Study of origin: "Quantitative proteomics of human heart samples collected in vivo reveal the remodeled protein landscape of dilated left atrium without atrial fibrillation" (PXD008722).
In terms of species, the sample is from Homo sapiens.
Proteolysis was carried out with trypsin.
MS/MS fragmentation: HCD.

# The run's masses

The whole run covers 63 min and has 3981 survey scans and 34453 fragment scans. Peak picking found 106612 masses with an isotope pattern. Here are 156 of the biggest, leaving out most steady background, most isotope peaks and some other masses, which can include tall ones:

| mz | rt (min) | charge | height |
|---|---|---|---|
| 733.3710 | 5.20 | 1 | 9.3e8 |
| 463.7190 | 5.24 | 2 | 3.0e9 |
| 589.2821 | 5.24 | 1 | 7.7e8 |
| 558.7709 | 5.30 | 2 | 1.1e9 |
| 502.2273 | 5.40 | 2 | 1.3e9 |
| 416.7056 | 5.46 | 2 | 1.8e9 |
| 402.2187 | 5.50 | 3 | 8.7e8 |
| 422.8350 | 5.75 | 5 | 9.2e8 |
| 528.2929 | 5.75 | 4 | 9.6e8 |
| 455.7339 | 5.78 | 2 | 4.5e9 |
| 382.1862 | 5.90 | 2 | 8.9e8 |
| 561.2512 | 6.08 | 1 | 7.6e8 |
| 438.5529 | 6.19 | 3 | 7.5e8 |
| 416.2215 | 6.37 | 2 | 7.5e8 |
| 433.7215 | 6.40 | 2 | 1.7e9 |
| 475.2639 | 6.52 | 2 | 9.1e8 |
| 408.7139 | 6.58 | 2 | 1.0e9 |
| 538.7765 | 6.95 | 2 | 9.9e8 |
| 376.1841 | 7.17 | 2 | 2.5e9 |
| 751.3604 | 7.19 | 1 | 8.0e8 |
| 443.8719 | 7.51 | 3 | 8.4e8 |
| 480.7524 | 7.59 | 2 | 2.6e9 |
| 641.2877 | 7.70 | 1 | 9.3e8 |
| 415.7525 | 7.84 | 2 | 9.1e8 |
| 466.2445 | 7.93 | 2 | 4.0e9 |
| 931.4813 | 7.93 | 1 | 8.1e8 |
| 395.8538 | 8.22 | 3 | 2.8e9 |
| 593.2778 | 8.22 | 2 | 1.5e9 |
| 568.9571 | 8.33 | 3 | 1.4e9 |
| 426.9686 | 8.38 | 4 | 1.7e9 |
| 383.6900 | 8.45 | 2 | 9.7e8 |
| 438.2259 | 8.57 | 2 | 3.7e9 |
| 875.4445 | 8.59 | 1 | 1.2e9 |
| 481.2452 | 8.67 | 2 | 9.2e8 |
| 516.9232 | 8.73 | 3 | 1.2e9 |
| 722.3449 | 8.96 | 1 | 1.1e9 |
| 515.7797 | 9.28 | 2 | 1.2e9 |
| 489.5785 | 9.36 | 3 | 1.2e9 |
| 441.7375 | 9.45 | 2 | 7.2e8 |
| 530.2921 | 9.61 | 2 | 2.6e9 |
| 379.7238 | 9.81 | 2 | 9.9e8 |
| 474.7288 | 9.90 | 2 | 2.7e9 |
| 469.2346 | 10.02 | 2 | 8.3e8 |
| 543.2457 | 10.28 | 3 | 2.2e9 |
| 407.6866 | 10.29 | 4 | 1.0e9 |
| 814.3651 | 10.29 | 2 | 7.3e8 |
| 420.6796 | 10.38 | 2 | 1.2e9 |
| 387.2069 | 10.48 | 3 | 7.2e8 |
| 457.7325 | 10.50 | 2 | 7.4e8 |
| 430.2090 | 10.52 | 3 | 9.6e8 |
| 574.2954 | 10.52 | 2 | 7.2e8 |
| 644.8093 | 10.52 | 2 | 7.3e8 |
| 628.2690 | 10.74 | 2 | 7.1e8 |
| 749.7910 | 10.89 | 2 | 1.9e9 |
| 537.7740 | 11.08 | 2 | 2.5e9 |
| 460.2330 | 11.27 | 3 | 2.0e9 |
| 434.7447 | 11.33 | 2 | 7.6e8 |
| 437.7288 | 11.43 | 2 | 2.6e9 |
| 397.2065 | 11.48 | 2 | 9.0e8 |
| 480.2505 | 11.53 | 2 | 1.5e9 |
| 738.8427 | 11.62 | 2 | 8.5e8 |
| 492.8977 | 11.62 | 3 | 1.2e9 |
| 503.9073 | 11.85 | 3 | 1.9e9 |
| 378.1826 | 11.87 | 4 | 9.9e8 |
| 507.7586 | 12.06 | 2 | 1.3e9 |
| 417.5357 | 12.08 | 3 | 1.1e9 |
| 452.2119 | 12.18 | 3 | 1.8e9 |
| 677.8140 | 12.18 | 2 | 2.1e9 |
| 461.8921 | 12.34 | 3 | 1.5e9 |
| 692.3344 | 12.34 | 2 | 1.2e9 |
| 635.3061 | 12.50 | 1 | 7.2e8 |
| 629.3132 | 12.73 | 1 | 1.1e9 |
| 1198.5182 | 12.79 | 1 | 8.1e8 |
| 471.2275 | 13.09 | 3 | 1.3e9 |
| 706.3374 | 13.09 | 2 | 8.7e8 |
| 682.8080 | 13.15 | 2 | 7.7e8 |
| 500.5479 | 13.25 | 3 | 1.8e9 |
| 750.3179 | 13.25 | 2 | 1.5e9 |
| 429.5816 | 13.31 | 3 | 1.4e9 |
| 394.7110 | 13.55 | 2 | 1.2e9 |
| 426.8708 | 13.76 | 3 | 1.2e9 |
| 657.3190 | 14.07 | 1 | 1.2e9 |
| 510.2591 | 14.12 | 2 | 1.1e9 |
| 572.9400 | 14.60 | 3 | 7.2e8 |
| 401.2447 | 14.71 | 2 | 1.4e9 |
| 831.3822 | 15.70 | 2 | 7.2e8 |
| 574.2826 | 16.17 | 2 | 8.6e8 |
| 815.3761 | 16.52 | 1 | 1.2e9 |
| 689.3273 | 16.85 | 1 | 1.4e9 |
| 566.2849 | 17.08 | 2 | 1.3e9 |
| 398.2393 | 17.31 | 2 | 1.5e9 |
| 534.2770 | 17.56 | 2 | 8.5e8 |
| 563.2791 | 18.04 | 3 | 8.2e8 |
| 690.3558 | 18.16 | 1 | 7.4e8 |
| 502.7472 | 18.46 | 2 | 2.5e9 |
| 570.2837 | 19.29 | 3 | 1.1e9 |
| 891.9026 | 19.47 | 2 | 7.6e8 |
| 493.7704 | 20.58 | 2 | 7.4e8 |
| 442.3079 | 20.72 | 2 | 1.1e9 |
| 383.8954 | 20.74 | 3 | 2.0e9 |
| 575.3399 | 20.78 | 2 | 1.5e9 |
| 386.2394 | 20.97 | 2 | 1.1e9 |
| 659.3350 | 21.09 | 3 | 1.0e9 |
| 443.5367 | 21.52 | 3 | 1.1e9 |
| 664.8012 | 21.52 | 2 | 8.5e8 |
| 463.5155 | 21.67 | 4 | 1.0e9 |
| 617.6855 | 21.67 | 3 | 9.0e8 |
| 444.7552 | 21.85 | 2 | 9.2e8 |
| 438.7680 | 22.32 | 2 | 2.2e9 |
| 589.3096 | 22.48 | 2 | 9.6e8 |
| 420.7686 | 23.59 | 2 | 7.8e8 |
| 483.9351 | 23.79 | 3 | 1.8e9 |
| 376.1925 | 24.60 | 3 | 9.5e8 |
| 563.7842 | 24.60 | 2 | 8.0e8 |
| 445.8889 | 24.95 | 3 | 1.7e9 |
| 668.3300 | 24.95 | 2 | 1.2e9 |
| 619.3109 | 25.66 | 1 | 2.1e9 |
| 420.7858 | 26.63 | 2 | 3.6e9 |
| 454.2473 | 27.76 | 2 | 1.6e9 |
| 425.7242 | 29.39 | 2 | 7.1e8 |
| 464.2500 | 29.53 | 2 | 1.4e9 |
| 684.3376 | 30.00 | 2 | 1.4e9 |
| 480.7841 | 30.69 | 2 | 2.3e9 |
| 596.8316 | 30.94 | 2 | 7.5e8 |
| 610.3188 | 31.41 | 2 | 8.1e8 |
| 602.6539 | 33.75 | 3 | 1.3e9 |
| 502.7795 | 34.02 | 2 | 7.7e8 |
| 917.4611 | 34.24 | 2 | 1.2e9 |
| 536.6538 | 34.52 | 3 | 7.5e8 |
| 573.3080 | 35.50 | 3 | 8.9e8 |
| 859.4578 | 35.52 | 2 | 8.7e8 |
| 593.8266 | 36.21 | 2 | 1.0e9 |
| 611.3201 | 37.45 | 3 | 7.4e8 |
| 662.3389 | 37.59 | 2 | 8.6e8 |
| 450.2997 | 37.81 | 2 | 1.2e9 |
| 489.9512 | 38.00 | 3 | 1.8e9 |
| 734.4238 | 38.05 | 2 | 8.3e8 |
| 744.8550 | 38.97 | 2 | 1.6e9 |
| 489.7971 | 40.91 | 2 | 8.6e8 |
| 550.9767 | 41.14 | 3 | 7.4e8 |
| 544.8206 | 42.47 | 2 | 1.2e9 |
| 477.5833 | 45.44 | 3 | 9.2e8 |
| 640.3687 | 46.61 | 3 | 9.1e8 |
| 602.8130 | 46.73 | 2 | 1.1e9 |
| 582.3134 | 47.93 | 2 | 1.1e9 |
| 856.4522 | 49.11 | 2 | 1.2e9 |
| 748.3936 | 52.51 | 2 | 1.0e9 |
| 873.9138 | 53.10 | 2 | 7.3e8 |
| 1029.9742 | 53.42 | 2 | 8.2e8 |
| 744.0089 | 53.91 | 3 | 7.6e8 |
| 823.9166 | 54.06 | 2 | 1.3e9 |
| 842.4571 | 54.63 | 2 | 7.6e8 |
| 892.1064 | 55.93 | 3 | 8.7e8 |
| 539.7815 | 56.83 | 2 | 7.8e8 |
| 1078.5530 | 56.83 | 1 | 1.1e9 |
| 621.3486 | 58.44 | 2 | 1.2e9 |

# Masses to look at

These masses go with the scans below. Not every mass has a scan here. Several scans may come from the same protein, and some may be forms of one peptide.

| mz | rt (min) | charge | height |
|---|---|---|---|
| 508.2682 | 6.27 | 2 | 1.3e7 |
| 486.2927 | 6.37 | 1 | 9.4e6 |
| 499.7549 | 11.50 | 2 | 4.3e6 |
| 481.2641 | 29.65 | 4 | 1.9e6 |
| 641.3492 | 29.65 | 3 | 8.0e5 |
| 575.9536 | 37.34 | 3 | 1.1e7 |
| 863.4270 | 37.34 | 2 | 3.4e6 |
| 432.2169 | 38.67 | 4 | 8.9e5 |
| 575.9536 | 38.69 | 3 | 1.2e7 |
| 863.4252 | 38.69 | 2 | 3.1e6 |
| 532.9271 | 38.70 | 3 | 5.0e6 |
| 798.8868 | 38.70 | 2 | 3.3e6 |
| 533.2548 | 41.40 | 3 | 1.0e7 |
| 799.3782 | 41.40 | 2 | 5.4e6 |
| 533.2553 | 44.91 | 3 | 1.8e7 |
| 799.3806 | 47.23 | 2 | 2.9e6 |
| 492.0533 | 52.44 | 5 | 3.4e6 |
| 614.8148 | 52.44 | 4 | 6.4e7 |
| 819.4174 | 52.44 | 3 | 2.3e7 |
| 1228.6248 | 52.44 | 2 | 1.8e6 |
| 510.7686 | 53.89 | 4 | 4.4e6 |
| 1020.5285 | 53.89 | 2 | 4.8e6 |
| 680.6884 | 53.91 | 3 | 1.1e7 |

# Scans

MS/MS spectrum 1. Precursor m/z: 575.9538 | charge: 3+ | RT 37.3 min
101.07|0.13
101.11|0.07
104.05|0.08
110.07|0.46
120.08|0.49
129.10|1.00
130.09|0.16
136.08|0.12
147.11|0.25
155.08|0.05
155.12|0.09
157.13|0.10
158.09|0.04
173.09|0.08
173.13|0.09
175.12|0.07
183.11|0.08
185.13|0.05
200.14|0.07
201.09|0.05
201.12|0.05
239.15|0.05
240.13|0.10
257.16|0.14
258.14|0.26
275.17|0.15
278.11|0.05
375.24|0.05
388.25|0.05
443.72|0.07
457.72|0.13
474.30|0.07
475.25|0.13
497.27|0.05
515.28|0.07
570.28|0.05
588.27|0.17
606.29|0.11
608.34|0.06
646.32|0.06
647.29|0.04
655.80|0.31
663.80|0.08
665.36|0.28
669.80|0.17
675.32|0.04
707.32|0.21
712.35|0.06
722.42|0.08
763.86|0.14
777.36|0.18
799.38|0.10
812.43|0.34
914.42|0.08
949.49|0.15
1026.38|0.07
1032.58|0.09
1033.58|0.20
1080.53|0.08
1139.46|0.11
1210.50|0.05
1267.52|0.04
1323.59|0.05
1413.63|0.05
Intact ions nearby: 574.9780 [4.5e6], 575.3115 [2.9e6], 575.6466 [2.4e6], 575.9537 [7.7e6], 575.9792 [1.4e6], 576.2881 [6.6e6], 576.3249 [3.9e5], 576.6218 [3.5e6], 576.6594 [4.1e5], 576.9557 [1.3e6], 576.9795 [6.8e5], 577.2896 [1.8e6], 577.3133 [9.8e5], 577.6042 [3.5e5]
Candidate sequences:
- KALSN[Deamidated]MMHFGGYIQK, confident
Fragment assignments: 147.11 is y1, 275.17 is y2, 388.25 is y3, 608.34 is y5, 665.36 is y6, 812.43 is y7, 949.49 is y8, 475.25 is y8(2+), 1080.53 is y9, 606.29 is y10(2+), 663.80 is y11(2+), 1413.63 is y12, 707.32 is y12(2+), 763.86 is y13(2+), 799.38 is y14(2+), 200.14 is b2, 515.28 is b5, 258.14 is b5(2+), 646.32 is b6, 777.36 is b7, 914.42 is b8, 457.72 is b8(2+), 588.27 is b11(2+), 669.80 is b12(2+), 129.10 is y1-H2O, 130.09 is y1-NH3, 257.16 is y2-H2O, 183.11 is b2-NH3, 497.27 is b5-H2O, 101.11 is a1, 570.28 is precursor-NH3(3+), 157.13 is internal-AL-CO, 173.13 is internal-LS-CO, 185.13 is internal-AL, 201.12 is internal-LS, 278.11 is internal-GGY, 101.07 is imm(Q), 104.05 is imm(M), 110.07 is imm(H), 120.08 is imm(F), 136.08 is imm(Y)

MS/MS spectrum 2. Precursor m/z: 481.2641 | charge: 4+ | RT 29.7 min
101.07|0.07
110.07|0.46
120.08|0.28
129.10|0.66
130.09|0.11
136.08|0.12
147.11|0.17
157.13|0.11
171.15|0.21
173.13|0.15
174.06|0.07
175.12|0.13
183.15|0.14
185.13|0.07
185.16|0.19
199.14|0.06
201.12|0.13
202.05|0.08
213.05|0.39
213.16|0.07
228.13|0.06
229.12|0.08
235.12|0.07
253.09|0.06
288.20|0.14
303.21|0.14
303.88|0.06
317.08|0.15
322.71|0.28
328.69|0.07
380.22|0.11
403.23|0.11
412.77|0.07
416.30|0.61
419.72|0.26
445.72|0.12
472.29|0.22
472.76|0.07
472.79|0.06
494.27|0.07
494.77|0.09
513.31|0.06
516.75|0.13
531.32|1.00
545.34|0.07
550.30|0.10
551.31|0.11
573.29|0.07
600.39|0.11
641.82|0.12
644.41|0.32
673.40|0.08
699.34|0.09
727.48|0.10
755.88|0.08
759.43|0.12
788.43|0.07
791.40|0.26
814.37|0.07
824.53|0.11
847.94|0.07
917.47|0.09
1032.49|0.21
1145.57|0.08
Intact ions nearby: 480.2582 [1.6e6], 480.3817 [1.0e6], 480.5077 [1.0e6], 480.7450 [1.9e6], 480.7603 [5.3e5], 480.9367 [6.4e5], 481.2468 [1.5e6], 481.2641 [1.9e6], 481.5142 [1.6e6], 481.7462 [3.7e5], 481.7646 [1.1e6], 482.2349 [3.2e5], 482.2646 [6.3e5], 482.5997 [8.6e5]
Candidate sequences:
- KVLAIDHLN[Deamidated]EDQLREK, confident
Fragment assignments: 147.11 is y1, 545.34 is y4, 673.40 is y5, 788.43 is y6, 917.47 is y7, 1032.49 is y8, 516.75 is y8(2+), 1145.57 is y9, 573.29 is y9(2+), 641.82 is y10(2+), 699.34 is y11(2+), 755.88 is y12(2+), 791.40 is y13(2+), 847.94 is y14(2+), 129.10 is y1-H2O, 130.09 is y1-NH3, 328.69 is y5-NH3(2+), 101.07 is imm(Q), 110.07 is imm(H)

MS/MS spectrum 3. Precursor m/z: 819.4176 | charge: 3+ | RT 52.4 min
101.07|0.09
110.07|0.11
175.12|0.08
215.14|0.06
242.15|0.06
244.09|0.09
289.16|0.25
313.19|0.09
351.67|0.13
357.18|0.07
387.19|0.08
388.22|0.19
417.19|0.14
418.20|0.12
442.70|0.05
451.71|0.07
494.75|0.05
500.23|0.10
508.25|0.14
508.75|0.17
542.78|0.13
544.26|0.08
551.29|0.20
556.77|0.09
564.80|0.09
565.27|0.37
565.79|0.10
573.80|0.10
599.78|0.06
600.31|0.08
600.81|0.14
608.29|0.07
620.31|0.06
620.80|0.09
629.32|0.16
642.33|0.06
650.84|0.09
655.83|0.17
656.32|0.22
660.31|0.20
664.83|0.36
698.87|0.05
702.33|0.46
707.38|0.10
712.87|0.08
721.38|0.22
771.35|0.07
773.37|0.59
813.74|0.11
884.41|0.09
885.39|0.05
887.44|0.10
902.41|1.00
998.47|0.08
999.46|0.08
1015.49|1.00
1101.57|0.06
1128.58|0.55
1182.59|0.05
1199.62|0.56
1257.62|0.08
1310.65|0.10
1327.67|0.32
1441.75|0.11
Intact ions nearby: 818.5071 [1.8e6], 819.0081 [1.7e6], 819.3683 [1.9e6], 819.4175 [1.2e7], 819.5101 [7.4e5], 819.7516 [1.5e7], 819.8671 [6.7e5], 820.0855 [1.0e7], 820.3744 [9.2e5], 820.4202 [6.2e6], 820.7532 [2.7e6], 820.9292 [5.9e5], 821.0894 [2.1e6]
Candidate sequences:
- RMEKDLNELQALIEAHFENR, confident
Fragment assignments: 175.12 is y1, 289.16 is y2, 418.20 is y3, 565.27 is y4, 702.33 is y5, 351.67 is y5(2+), 773.37 is y6, 387.19 is y6(2+), 902.41 is y7, 451.71 is y7(2+), 1015.49 is y8, 508.25 is y8(2+), 1128.58 is y9, 564.80 is y9(2+), 1199.62 is y10, 600.31 is y10(2+), 1327.67 is y11, 417.19 is b3, 660.31 is b5, 887.44 is b7, 508.75 is b8(2+), 1257.62 is b10, 629.32 is b10(2+), 664.83 is b11(2+), 1441.75 is b12, 721.38 is b12(2+), 884.41 is y7-H2O, 885.39 is y7-NH3, 442.70 is y7-H2O(2+), 1182.59 is y10-NH3, 998.47 is b8-H2O, 999.46 is b8-NH3, 500.23 is b8-NH3(2+), 556.77 is b9-NH3(2+), 620.31 is b10-H2O(2+), 620.80 is b10-NH3(2+), 1310.65 is b11-H2O, 655.83 is b11-H2O(2+), 656.32 is b11-NH3(2+), 712.87 is b12-NH3(2+), 813.74 is precursor-NH3(3+), 242.15 is internal-LQ, 244.09 is internal-NE, 313.19 is internal-LQA, 357.18 is internal-LNE, 101.07 is imm(Q), 110.07 is imm(H)

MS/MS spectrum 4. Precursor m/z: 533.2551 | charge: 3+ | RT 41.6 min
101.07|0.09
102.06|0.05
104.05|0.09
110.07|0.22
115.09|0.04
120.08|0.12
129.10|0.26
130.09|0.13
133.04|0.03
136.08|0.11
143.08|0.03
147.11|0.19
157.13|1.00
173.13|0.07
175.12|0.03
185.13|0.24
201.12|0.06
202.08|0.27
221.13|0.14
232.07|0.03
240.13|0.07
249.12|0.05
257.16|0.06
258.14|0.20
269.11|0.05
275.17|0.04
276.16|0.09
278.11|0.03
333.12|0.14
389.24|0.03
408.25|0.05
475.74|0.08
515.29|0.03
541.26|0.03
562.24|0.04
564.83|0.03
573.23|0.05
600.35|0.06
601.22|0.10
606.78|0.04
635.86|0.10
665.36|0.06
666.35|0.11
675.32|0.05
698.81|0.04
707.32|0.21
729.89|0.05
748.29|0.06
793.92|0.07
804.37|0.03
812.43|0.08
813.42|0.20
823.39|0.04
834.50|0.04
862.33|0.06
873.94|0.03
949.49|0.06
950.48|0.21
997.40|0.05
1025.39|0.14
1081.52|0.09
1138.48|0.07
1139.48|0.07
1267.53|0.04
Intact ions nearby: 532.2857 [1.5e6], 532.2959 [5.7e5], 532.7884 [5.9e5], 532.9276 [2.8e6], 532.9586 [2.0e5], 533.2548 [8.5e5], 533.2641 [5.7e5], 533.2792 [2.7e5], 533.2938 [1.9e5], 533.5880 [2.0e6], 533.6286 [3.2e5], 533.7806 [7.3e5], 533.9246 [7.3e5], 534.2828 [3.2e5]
Candidate sequences:
- ALSNMMHFGGYIQ[Deamidated]K, leaning
Fragment assignments: 147.11 is y1, 276.16 is y2, 389.24 is y3, 666.35 is y6, 813.42 is y7, 950.48 is y8, 475.74 is y8(2+), 1081.52 is y9, 541.26 is y9(2+), 606.78 is y10(2+), 707.32 is y12(2+), 185.13 is b2, 129.10 is y1-H2O, 130.09 is y1-NH3, 258.14 is y2-H2O, 698.81 is y12-NH3(2+), 157.13 is a2, 173.13 is internal-LS-CO, 201.12 is internal-LS, 202.08 is internal-SN, 269.11 is internal-MH, 278.11 is internal-GGY, 333.12 is internal-SNM, 104.05 is imm(M), 110.07 is imm(H), 120.08 is imm(F), 136.08 is imm(Y)

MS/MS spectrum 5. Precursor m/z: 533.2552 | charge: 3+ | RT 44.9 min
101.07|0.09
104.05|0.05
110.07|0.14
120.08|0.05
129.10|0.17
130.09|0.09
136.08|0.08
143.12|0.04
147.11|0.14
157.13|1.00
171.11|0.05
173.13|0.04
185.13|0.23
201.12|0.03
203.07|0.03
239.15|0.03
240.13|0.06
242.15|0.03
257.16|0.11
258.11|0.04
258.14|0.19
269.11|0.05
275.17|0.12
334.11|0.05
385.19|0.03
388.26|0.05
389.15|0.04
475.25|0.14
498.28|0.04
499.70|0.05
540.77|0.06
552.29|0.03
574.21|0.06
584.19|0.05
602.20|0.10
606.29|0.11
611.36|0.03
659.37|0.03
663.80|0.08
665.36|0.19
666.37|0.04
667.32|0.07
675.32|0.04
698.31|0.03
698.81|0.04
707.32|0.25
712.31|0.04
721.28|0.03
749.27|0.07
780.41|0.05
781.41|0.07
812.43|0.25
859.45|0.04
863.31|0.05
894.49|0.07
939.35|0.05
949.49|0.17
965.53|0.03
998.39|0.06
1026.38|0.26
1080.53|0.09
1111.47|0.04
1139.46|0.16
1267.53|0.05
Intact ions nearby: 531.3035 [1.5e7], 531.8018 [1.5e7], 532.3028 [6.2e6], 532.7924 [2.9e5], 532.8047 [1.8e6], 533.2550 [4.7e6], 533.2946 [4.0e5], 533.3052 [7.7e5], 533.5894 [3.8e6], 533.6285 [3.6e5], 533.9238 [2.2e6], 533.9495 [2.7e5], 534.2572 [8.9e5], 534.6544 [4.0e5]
Relative to scan 1, the neutral mass is about 128.10 Da lighter. Recurring here: scan 1's y6, y7, y8, y8(2+), y9, y10(2+), y11(2+) and y12(2+).
Candidate sequences:
- ALSN[Deamidated]MMHFGGYIQK, confident
Fragment assignments: 147.11 is y1, 275.17 is y2, 388.26 is y3, 665.36 is y6, 812.43 is y7, 949.49 is y8, 475.25 is y8(2+), 1080.53 is y9, 540.77 is y9(2+), 606.29 is y10(2+), 663.80 is y11(2+), 707.32 is y12(2+), 185.13 is b2, 129.10 is y1-H2O, 130.09 is y1-NH3, 257.16 is y2-H2O, 258.14 is y2-NH3, 698.31 is y12-H2O(2+), 698.81 is y12-NH3(2+), 157.13 is a2, 173.13 is internal-LS-CO, 201.12 is internal-LS, 203.07 is internal-SN[Deamidated], 242.15 is internal-IQ, 269.11 is internal-MH, 334.11 is internal-SN[Deamidated]M, 101.07 is imm(Q), 104.05 is imm(M), 110.07 is imm(H), 120.08 is imm(F), 136.08 is imm(Y)

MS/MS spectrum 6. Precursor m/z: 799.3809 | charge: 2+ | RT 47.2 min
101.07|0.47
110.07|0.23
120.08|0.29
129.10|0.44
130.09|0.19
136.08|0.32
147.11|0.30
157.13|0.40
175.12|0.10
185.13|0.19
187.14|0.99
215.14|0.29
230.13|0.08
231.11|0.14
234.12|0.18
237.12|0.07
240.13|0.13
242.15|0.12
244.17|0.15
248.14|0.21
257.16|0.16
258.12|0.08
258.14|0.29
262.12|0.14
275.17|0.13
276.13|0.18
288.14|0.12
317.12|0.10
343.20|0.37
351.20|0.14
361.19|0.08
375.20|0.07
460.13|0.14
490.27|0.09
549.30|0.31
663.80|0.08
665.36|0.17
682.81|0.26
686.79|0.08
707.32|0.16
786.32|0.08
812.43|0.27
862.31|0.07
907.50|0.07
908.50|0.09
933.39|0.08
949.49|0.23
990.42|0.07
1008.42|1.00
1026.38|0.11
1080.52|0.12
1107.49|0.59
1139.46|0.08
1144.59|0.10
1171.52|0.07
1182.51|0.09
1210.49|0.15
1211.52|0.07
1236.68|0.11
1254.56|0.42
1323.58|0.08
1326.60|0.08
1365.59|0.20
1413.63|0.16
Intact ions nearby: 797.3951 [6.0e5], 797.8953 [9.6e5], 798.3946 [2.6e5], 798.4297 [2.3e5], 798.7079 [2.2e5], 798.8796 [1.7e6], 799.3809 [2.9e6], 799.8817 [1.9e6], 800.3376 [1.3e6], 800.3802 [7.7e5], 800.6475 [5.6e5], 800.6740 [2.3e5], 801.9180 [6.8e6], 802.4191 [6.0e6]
The same neutral mass as scan 5, at another charge, but 2 min later. The peaks in common include scan 5's b2, y1, y2, y6, y7, y8, y11(2+) and y12(2+).
Candidate sequences:
- ALSN[Deamidated]MMHFGGYIQK, fairly confident
Fragment assignments: 147.11 is y1, 275.17 is y2, 665.36 is y6, 812.43 is y7, 949.49 is y8, 1326.60 is y11, 663.80 is y11(2+), 1413.63 is y12, 707.32 is y12(2+), 185.13 is b2, 786.32 is b7, 933.39 is b8, 990.42 is b9, 1323.58 is b12, 129.10 is y1-H2O, 130.09 is y1-NH3, 257.16 is y2-H2O, 258.14 is y2-NH3, 157.13 is a2, 244.17 is a3, 262.12 is internal-FGG, 101.07 is imm(Q), 110.07 is imm(H), 120.08 is imm(F), 136.08 is imm(Y)

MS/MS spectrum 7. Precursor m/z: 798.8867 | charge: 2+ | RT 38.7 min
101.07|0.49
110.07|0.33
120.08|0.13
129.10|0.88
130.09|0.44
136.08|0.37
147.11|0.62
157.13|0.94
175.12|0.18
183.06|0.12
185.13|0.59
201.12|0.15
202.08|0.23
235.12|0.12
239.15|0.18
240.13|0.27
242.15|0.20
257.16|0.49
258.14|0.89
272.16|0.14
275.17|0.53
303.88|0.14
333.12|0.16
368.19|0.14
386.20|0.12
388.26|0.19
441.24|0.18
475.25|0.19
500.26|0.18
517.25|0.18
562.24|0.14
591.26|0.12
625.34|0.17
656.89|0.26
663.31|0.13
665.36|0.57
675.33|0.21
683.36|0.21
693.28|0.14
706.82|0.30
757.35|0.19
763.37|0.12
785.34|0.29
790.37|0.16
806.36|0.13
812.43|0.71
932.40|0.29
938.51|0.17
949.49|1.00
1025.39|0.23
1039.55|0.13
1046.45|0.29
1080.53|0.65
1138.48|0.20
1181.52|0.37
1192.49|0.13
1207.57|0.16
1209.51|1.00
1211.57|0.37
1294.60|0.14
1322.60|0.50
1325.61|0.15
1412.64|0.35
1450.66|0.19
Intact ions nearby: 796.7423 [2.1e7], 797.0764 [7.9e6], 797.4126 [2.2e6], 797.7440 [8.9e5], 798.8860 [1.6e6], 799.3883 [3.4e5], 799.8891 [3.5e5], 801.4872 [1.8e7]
Against scan 5, the neutral mass is about 0.98 Da lighter. Shared peaks include that scan's y1, y2, y3, y6, y7, y8, y8(2+) and y9. Moved by the same mass, divided by the ion's charge: scan 5's y11(2+) to 663.31, y12(2+) to 706.82.
Candidate sequences:
- ALSNMMHFGGYIQK, confident
Fragment assignments: 147.11 is y1, 275.17 is y2, 388.26 is y3, 665.36 is y6, 812.43 is y7, 949.49 is y8, 475.25 is y8(2+), 1080.53 is y9, 1211.57 is y10, 1325.61 is y11, 663.31 is y11(2+), 1412.64 is y12, 706.82 is y12(2+), 763.37 is y13(2+), 185.13 is b2, 272.16 is b3, 386.20 is b4, 517.25 is b5, 785.34 is b7, 1046.45 is b10, 1209.51 is b11, 1322.60 is b12, 1450.66 is b13, 129.10 is y1-H2O, 130.09 is y1-NH3, 257.16 is y2-H2O, 258.14 is y2-NH3, 368.19 is b4-H2O, 1192.49 is b11-NH3, 157.13 is a2, 757.35 is a7, 1181.52 is a11, 1294.60 is a12, 790.37 is precursor-NH3(2+), 201.12 is internal-LS, 202.08 is internal-SN, 242.15 is internal-IQ, 333.12 is internal-SNM, 101.07 is imm(Q), 110.07 is imm(H), 120.08 is imm(F), 136.08 is imm(Y)

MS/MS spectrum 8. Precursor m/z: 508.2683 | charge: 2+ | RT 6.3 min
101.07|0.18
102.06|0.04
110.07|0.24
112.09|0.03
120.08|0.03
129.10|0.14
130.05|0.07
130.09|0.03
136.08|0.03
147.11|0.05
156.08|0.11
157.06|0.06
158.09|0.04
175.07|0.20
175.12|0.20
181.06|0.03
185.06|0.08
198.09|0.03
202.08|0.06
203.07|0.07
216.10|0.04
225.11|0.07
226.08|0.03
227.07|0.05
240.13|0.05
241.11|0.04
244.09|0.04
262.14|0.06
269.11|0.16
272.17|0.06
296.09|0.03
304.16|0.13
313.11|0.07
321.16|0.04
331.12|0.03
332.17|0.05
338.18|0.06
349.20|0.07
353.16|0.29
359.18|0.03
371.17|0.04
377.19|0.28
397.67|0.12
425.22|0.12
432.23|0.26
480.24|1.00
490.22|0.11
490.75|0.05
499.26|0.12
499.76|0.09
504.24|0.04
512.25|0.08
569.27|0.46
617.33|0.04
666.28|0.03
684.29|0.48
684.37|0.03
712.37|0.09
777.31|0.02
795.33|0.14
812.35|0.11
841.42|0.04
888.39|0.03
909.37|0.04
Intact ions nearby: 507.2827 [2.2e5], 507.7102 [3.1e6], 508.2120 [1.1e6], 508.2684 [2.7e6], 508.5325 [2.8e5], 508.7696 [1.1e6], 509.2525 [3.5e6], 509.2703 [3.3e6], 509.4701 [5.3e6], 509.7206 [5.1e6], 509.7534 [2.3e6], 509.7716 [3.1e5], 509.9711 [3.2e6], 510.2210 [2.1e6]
Candidate sequences:
- QNRLAEER, fairly confident
Fragment assignments: 175.12 is y1, 304.16 is y2, 504.24 is y4, 617.33 is y5, 712.37 is b6, 841.42 is b7, 158.09 is y1-NH3, 226.08 is b2-NH3, 101.07 is a1, 499.26 is precursor-H2O(2+), 499.76 is precursor-NH3(2+), 102.06 is imm(E), 112.09 is imm(R-NH3)

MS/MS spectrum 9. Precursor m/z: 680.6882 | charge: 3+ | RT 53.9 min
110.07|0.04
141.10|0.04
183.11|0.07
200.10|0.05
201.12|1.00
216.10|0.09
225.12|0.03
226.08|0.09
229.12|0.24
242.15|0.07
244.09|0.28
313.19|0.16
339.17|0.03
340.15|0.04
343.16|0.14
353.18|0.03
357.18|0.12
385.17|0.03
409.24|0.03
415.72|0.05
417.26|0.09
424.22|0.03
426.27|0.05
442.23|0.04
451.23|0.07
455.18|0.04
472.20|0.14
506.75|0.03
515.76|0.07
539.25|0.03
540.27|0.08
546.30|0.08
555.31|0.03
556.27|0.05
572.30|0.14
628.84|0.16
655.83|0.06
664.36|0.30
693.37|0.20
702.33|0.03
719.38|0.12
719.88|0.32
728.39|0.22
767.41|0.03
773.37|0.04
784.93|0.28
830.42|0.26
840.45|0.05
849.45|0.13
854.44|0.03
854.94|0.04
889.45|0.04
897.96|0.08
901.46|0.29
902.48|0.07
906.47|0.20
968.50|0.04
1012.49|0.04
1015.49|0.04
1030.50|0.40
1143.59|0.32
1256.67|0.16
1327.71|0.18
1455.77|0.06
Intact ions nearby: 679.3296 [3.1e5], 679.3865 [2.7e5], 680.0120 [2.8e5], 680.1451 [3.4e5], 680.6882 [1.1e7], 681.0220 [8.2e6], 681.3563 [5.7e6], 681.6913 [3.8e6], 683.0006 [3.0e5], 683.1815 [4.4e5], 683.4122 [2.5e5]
Candidate sequences:
- DLNELQALIEAHFENRK, confident
Fragment assignments: 417.26 is y3, 546.30 is y4, 693.37 is y5, 830.42 is y6, 415.72 is y6(2+), 901.46 is y7, 451.23 is y7(2+), 1030.50 is y8, 515.76 is y8(2+), 1143.59 is y9, 572.30 is y9(2+), 1256.67 is y10, 628.84 is y10(2+), 1327.71 is y11, 664.36 is y11(2+), 1455.77 is y12, 728.39 is y12(2+), 784.93 is y13(2+), 849.45 is y14(2+), 906.47 is y15(2+), 229.12 is b2, 343.16 is b3, 472.20 is b4, 442.23 is y7-H2O(2+), 1012.49 is y8-H2O, 506.75 is y8-H2O(2+), 719.38 is y12-H2O(2+), 719.88 is y12-NH3(2+), 840.45 is y14-H2O(2+), 897.96 is y15-NH3(2+), 455.18 is b4-NH3, 201.12 is a2, 200.10 is internal-QA, 216.10 is internal-NE-CO, 226.08 is internal-NE-H2O, 242.15 is internal-LQ, 244.09 is internal-NE, 313.19 is internal-LQA, 339.17 is internal-LNE-H2O, 357.18 is internal-LNE, 426.27 is internal-LQAL, 110.07 is imm(H)

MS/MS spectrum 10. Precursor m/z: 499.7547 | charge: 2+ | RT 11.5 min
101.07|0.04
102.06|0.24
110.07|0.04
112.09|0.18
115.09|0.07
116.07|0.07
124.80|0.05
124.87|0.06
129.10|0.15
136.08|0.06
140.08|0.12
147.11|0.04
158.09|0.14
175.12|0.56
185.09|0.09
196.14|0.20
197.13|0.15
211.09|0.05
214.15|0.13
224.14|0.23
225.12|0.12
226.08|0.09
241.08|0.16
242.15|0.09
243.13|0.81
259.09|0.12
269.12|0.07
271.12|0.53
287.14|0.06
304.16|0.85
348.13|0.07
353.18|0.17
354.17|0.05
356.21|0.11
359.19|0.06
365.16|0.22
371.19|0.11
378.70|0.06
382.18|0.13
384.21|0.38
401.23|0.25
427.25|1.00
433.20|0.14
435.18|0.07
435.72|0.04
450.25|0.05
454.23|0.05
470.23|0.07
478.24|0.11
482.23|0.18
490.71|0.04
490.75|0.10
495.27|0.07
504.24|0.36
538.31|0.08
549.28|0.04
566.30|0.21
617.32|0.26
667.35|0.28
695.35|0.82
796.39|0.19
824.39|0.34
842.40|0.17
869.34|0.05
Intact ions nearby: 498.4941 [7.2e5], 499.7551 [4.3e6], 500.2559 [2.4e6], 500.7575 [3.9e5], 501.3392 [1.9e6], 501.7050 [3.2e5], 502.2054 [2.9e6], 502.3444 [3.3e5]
Relative to scan 8, this peptide measures about 17.03 Da lighter. Shared peaks include scan 8's y1, y2, y4 and y5. Shifted by that mass: that scan's b6 to 695.35, b7 to 824.39.
Candidate sequences:
- [Gln->pyro-Glu]-QNRLAEER, confident
Fragment assignments: 175.12 is y1, 304.16 is y2, 433.20 is y3, 504.24 is y4, 617.32 is y5, 226.08 is b2, 382.18 is b3, 495.27 is b4, 566.30 is b5, 695.35 is b6, 824.39 is b7, 158.09 is y1-NH3, 287.14 is y2-NH3, 378.70 is y6-NH3(2+), 435.72 is y7-NH3(2+), 365.16 is b3-NH3, 478.24 is b4-NH3, 549.28 is b5-NH3, 538.31 is a5, 667.35 is a6, 796.39 is a7, 490.75 is precursor-H2O(2+), 101.07 is imm(Q), 102.06 is imm(E), 112.09 is imm(R-NH3)

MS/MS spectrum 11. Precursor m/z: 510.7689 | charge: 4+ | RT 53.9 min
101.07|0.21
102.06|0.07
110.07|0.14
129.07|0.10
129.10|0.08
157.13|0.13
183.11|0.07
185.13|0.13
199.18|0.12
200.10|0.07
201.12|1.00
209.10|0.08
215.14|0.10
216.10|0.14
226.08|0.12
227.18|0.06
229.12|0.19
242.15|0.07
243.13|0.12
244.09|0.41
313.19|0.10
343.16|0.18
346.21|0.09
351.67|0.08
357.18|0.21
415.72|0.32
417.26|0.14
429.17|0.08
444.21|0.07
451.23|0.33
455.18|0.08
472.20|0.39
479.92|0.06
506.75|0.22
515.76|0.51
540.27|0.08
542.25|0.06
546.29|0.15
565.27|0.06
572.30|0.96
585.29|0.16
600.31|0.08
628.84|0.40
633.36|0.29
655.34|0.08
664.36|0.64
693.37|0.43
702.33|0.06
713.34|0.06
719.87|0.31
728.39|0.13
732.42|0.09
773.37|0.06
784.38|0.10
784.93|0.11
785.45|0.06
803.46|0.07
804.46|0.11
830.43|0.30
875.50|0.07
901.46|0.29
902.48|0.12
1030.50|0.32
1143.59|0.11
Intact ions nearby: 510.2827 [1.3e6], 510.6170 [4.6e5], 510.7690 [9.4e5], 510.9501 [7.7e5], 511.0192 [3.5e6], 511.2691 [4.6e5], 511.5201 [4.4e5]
Same neutral mass as scan 9, at another charge and at about the same time. The peaks in common include scan 9's y8, y8(2+), y9, y9(2+), y10(2+), y11(2+), y12(2+) and y13(2+).
Candidate sequences:
- DLNELQALIEAHFENRK, confident
Fragment assignments: 417.26 is y3, 546.29 is y4, 693.37 is y5, 830.43 is y6, 415.72 is y6(2+), 901.46 is y7, 451.23 is y7(2+), 1030.50 is y8, 515.76 is y8(2+), 1143.59 is y9, 572.30 is y9(2+), 628.84 is y10(2+), 664.36 is y11(2+), 728.39 is y12(2+), 784.93 is y13(2+), 229.12 is b2, 343.16 is b3, 472.20 is b4, 585.29 is b5, 713.34 is b6, 784.38 is b7, 129.10 is y1-H2O, 506.75 is y8-H2O(2+), 719.87 is y12-NH3(2+), 455.18 is b4-NH3, 201.12 is a2, 444.21 is a4, 157.13 is internal-AL-CO, 185.13 is internal-AL, 199.18 is internal-LI-CO, 200.10 is internal-QA, 209.10 is internal-AH, 215.14 is internal-EL-CO, 216.10 is internal-NE-CO, 226.08 is internal-NE-H2O, 227.18 is internal-LI, 242.15 is internal-LQ, 243.13 is internal-EL, 244.09 is internal-NE, 313.19 is internal-LQA, 357.18 is internal-LNE, 101.07 is imm(Q), 102.06 is imm(E), 110.07 is imm(H)

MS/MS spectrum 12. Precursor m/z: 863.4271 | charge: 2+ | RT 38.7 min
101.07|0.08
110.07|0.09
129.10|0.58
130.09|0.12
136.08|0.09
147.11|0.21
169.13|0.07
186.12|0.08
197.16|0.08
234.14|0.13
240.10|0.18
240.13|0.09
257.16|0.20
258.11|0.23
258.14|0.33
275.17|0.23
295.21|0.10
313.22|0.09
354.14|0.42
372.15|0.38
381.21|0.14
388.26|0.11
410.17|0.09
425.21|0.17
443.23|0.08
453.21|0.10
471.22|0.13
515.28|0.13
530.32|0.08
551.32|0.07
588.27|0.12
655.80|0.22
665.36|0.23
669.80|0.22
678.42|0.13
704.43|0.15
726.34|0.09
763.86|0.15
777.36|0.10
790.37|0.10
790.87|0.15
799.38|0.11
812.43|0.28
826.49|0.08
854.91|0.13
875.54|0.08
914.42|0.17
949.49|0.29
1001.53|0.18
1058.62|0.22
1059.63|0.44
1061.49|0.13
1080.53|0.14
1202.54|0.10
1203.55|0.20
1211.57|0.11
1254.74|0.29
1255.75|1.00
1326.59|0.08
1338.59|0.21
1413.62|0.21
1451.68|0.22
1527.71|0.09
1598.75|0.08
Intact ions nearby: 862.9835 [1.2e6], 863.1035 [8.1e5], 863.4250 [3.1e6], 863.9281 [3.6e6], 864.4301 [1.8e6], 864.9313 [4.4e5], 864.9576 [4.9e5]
Same neutral mass as scan 1, in a different charge state. Shared peaks include scan 1's y3, y6, y7, y8, y9, y12, y13(2+) and y14(2+).
Candidate sequences:
- KALSN[Deamidated]MMHFGGYIQK, confident
Fragment assignments: 147.11 is y1, 275.17 is y2, 388.26 is y3, 551.32 is y4, 665.36 is y6, 812.43 is y7, 949.49 is y8, 1080.53 is y9, 1211.57 is y10, 1326.59 is y11, 1413.62 is y12, 763.86 is y13(2+), 799.38 is y14(2+), 313.22 is b3, 515.28 is b5, 777.36 is b7, 914.42 is b8, 1061.49 is b9, 588.27 is b11(2+), 1338.59 is b12, 669.80 is b12(2+), 1451.68 is b13, 726.34 is b13(2+), 790.37 is b14(2+), 129.10 is y1-H2O, 130.09 is y1-NH3, 257.16 is y2-H2O, 258.14 is y2-NH3, 295.21 is b3-H2O, 854.91 is precursor-NH3(2+), 101.07 is imm(Q), 110.07 is imm(H), 136.08 is imm(Y), 790.87 is b14(2+) M+1

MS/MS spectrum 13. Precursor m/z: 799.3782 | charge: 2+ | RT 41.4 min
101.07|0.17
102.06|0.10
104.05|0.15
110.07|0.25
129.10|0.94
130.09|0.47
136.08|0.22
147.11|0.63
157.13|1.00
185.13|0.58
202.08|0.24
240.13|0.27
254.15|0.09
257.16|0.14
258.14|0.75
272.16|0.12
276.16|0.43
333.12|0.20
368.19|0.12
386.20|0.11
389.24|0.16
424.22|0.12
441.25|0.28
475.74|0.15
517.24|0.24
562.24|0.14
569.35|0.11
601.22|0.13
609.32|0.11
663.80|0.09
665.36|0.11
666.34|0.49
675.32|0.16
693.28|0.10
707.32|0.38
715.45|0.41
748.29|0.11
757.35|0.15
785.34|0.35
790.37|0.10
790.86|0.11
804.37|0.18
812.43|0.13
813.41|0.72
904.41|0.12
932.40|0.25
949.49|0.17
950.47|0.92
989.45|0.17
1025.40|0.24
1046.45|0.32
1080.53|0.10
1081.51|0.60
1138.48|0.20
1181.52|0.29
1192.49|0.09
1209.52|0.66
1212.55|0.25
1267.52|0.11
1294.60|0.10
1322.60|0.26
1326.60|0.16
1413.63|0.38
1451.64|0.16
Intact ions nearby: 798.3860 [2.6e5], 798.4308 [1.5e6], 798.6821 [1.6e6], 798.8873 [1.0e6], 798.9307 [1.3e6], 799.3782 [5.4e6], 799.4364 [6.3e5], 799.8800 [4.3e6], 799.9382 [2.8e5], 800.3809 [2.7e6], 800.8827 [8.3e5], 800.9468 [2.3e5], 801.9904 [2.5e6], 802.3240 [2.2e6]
Same neutral mass as scan 5, at another charge, but 3 min earlier. A modification may sit on another residue here, which would move the fragments between the two sites. The peaks in common include scan 5's b2, y1, y11(2+) and y12(2+).
Candidate sequences:
- ALSNMMHFGGYIQ[Deamidated]K, confident
Fragment assignments: 147.11 is y1, 276.16 is y2, 389.24 is y3, 609.32 is y5, 666.34 is y6, 813.41 is y7, 950.47 is y8, 475.74 is y8(2+), 1081.51 is y9, 1212.55 is y10, 1326.60 is y11, 663.80 is y11(2+), 1413.63 is y12, 707.32 is y12(2+), 185.13 is b2, 272.16 is b3, 386.20 is b4, 517.24 is b5, 785.34 is b7, 1046.45 is b10, 1209.52 is b11, 1322.60 is b12, 1451.64 is b13, 129.10 is y1-H2O, 130.09 is y1-NH3, 258.14 is y2-H2O, 254.15 is b3-H2O, 368.19 is b4-H2O, 1192.49 is b11-NH3, 157.13 is a2, 757.35 is a7, 1181.52 is a11, 1294.60 is a12, 790.37 is precursor-H2O(2+), 790.86 is precursor-NH3(2+), 202.08 is internal-SN, 333.12 is internal-SNM, 104.05 is imm(M), 110.07 is imm(H), 136.08 is imm(Y)

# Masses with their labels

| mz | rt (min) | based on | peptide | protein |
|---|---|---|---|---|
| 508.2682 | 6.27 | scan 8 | QNRLAEER | TNNT2 |
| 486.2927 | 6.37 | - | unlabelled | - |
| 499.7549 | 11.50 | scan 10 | [Gln->pyro-Glu]-QNRLAEER | TNNT2 |
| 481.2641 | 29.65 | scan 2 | KVLAIDHLN[Deamidated]EDQLREK | TNNT2 |
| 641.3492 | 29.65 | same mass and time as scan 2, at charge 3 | KVLAIDHLN[Deamidated]EDQLREK | TNNT2 |
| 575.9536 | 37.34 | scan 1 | KALSN[Deamidated]MMHFGGYIQK | TNNT2 |
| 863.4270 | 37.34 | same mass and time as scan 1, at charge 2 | KALSN[Deamidated]MMHFGGYIQK | TNNT2 |
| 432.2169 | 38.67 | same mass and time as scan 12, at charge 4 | KALSN[Deamidated]MMHFGGYIQK | TNNT2 |
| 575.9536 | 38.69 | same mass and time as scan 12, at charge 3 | KALSN[Deamidated]MMHFGGYIQK | TNNT2 |
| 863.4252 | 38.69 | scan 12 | KALSN[Deamidated]MMHFGGYIQK | TNNT2 |
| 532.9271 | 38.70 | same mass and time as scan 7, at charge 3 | ALSNMMHFGGYIQK | TNNT2 |
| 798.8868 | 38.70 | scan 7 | ALSNMMHFGGYIQK | TNNT2 |
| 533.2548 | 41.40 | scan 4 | ALSNMMHFGGYIQ[Deamidated]K (uncertain) | TNNT2, if the peptide is right |
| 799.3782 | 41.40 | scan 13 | ALSNMMHFGGYIQ[Deamidated]K | TNNT2 |
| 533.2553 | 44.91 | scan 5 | ALSN[Deamidated]MMHFGGYIQK | TNNT2 |
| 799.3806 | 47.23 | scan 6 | ALSN[Deamidated]MMHFGGYIQK | TNNT2 |
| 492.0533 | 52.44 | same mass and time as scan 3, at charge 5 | RMEKDLNELQALIEAHFENR | TNNT2 |
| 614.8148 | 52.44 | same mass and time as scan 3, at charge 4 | RMEKDLNELQALIEAHFENR | TNNT2 |
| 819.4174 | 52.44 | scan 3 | RMEKDLNELQALIEAHFENR | TNNT2 |
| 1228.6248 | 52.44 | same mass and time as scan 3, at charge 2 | RMEKDLNELQALIEAHFENR | TNNT2 |
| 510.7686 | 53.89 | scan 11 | DLNELQALIEAHFENRK | TNNT2 |
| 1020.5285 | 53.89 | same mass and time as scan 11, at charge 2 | DLNELQALIEAHFENRK | TNNT2 |
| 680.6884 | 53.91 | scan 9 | DLNELQALIEAHFENRK | TNNT2 |

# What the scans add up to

- Scans 1, 2, 3, 5, 6, 7, 8, 9, 10, 11, 12 and 13: 6 peptides of Troponin T, cardiac muscle (TNNT2, P45379). These scans cover residues 104-124, 159-166, 186-200 and 227-242 of its 298 residues. Scan 4 may belong here too.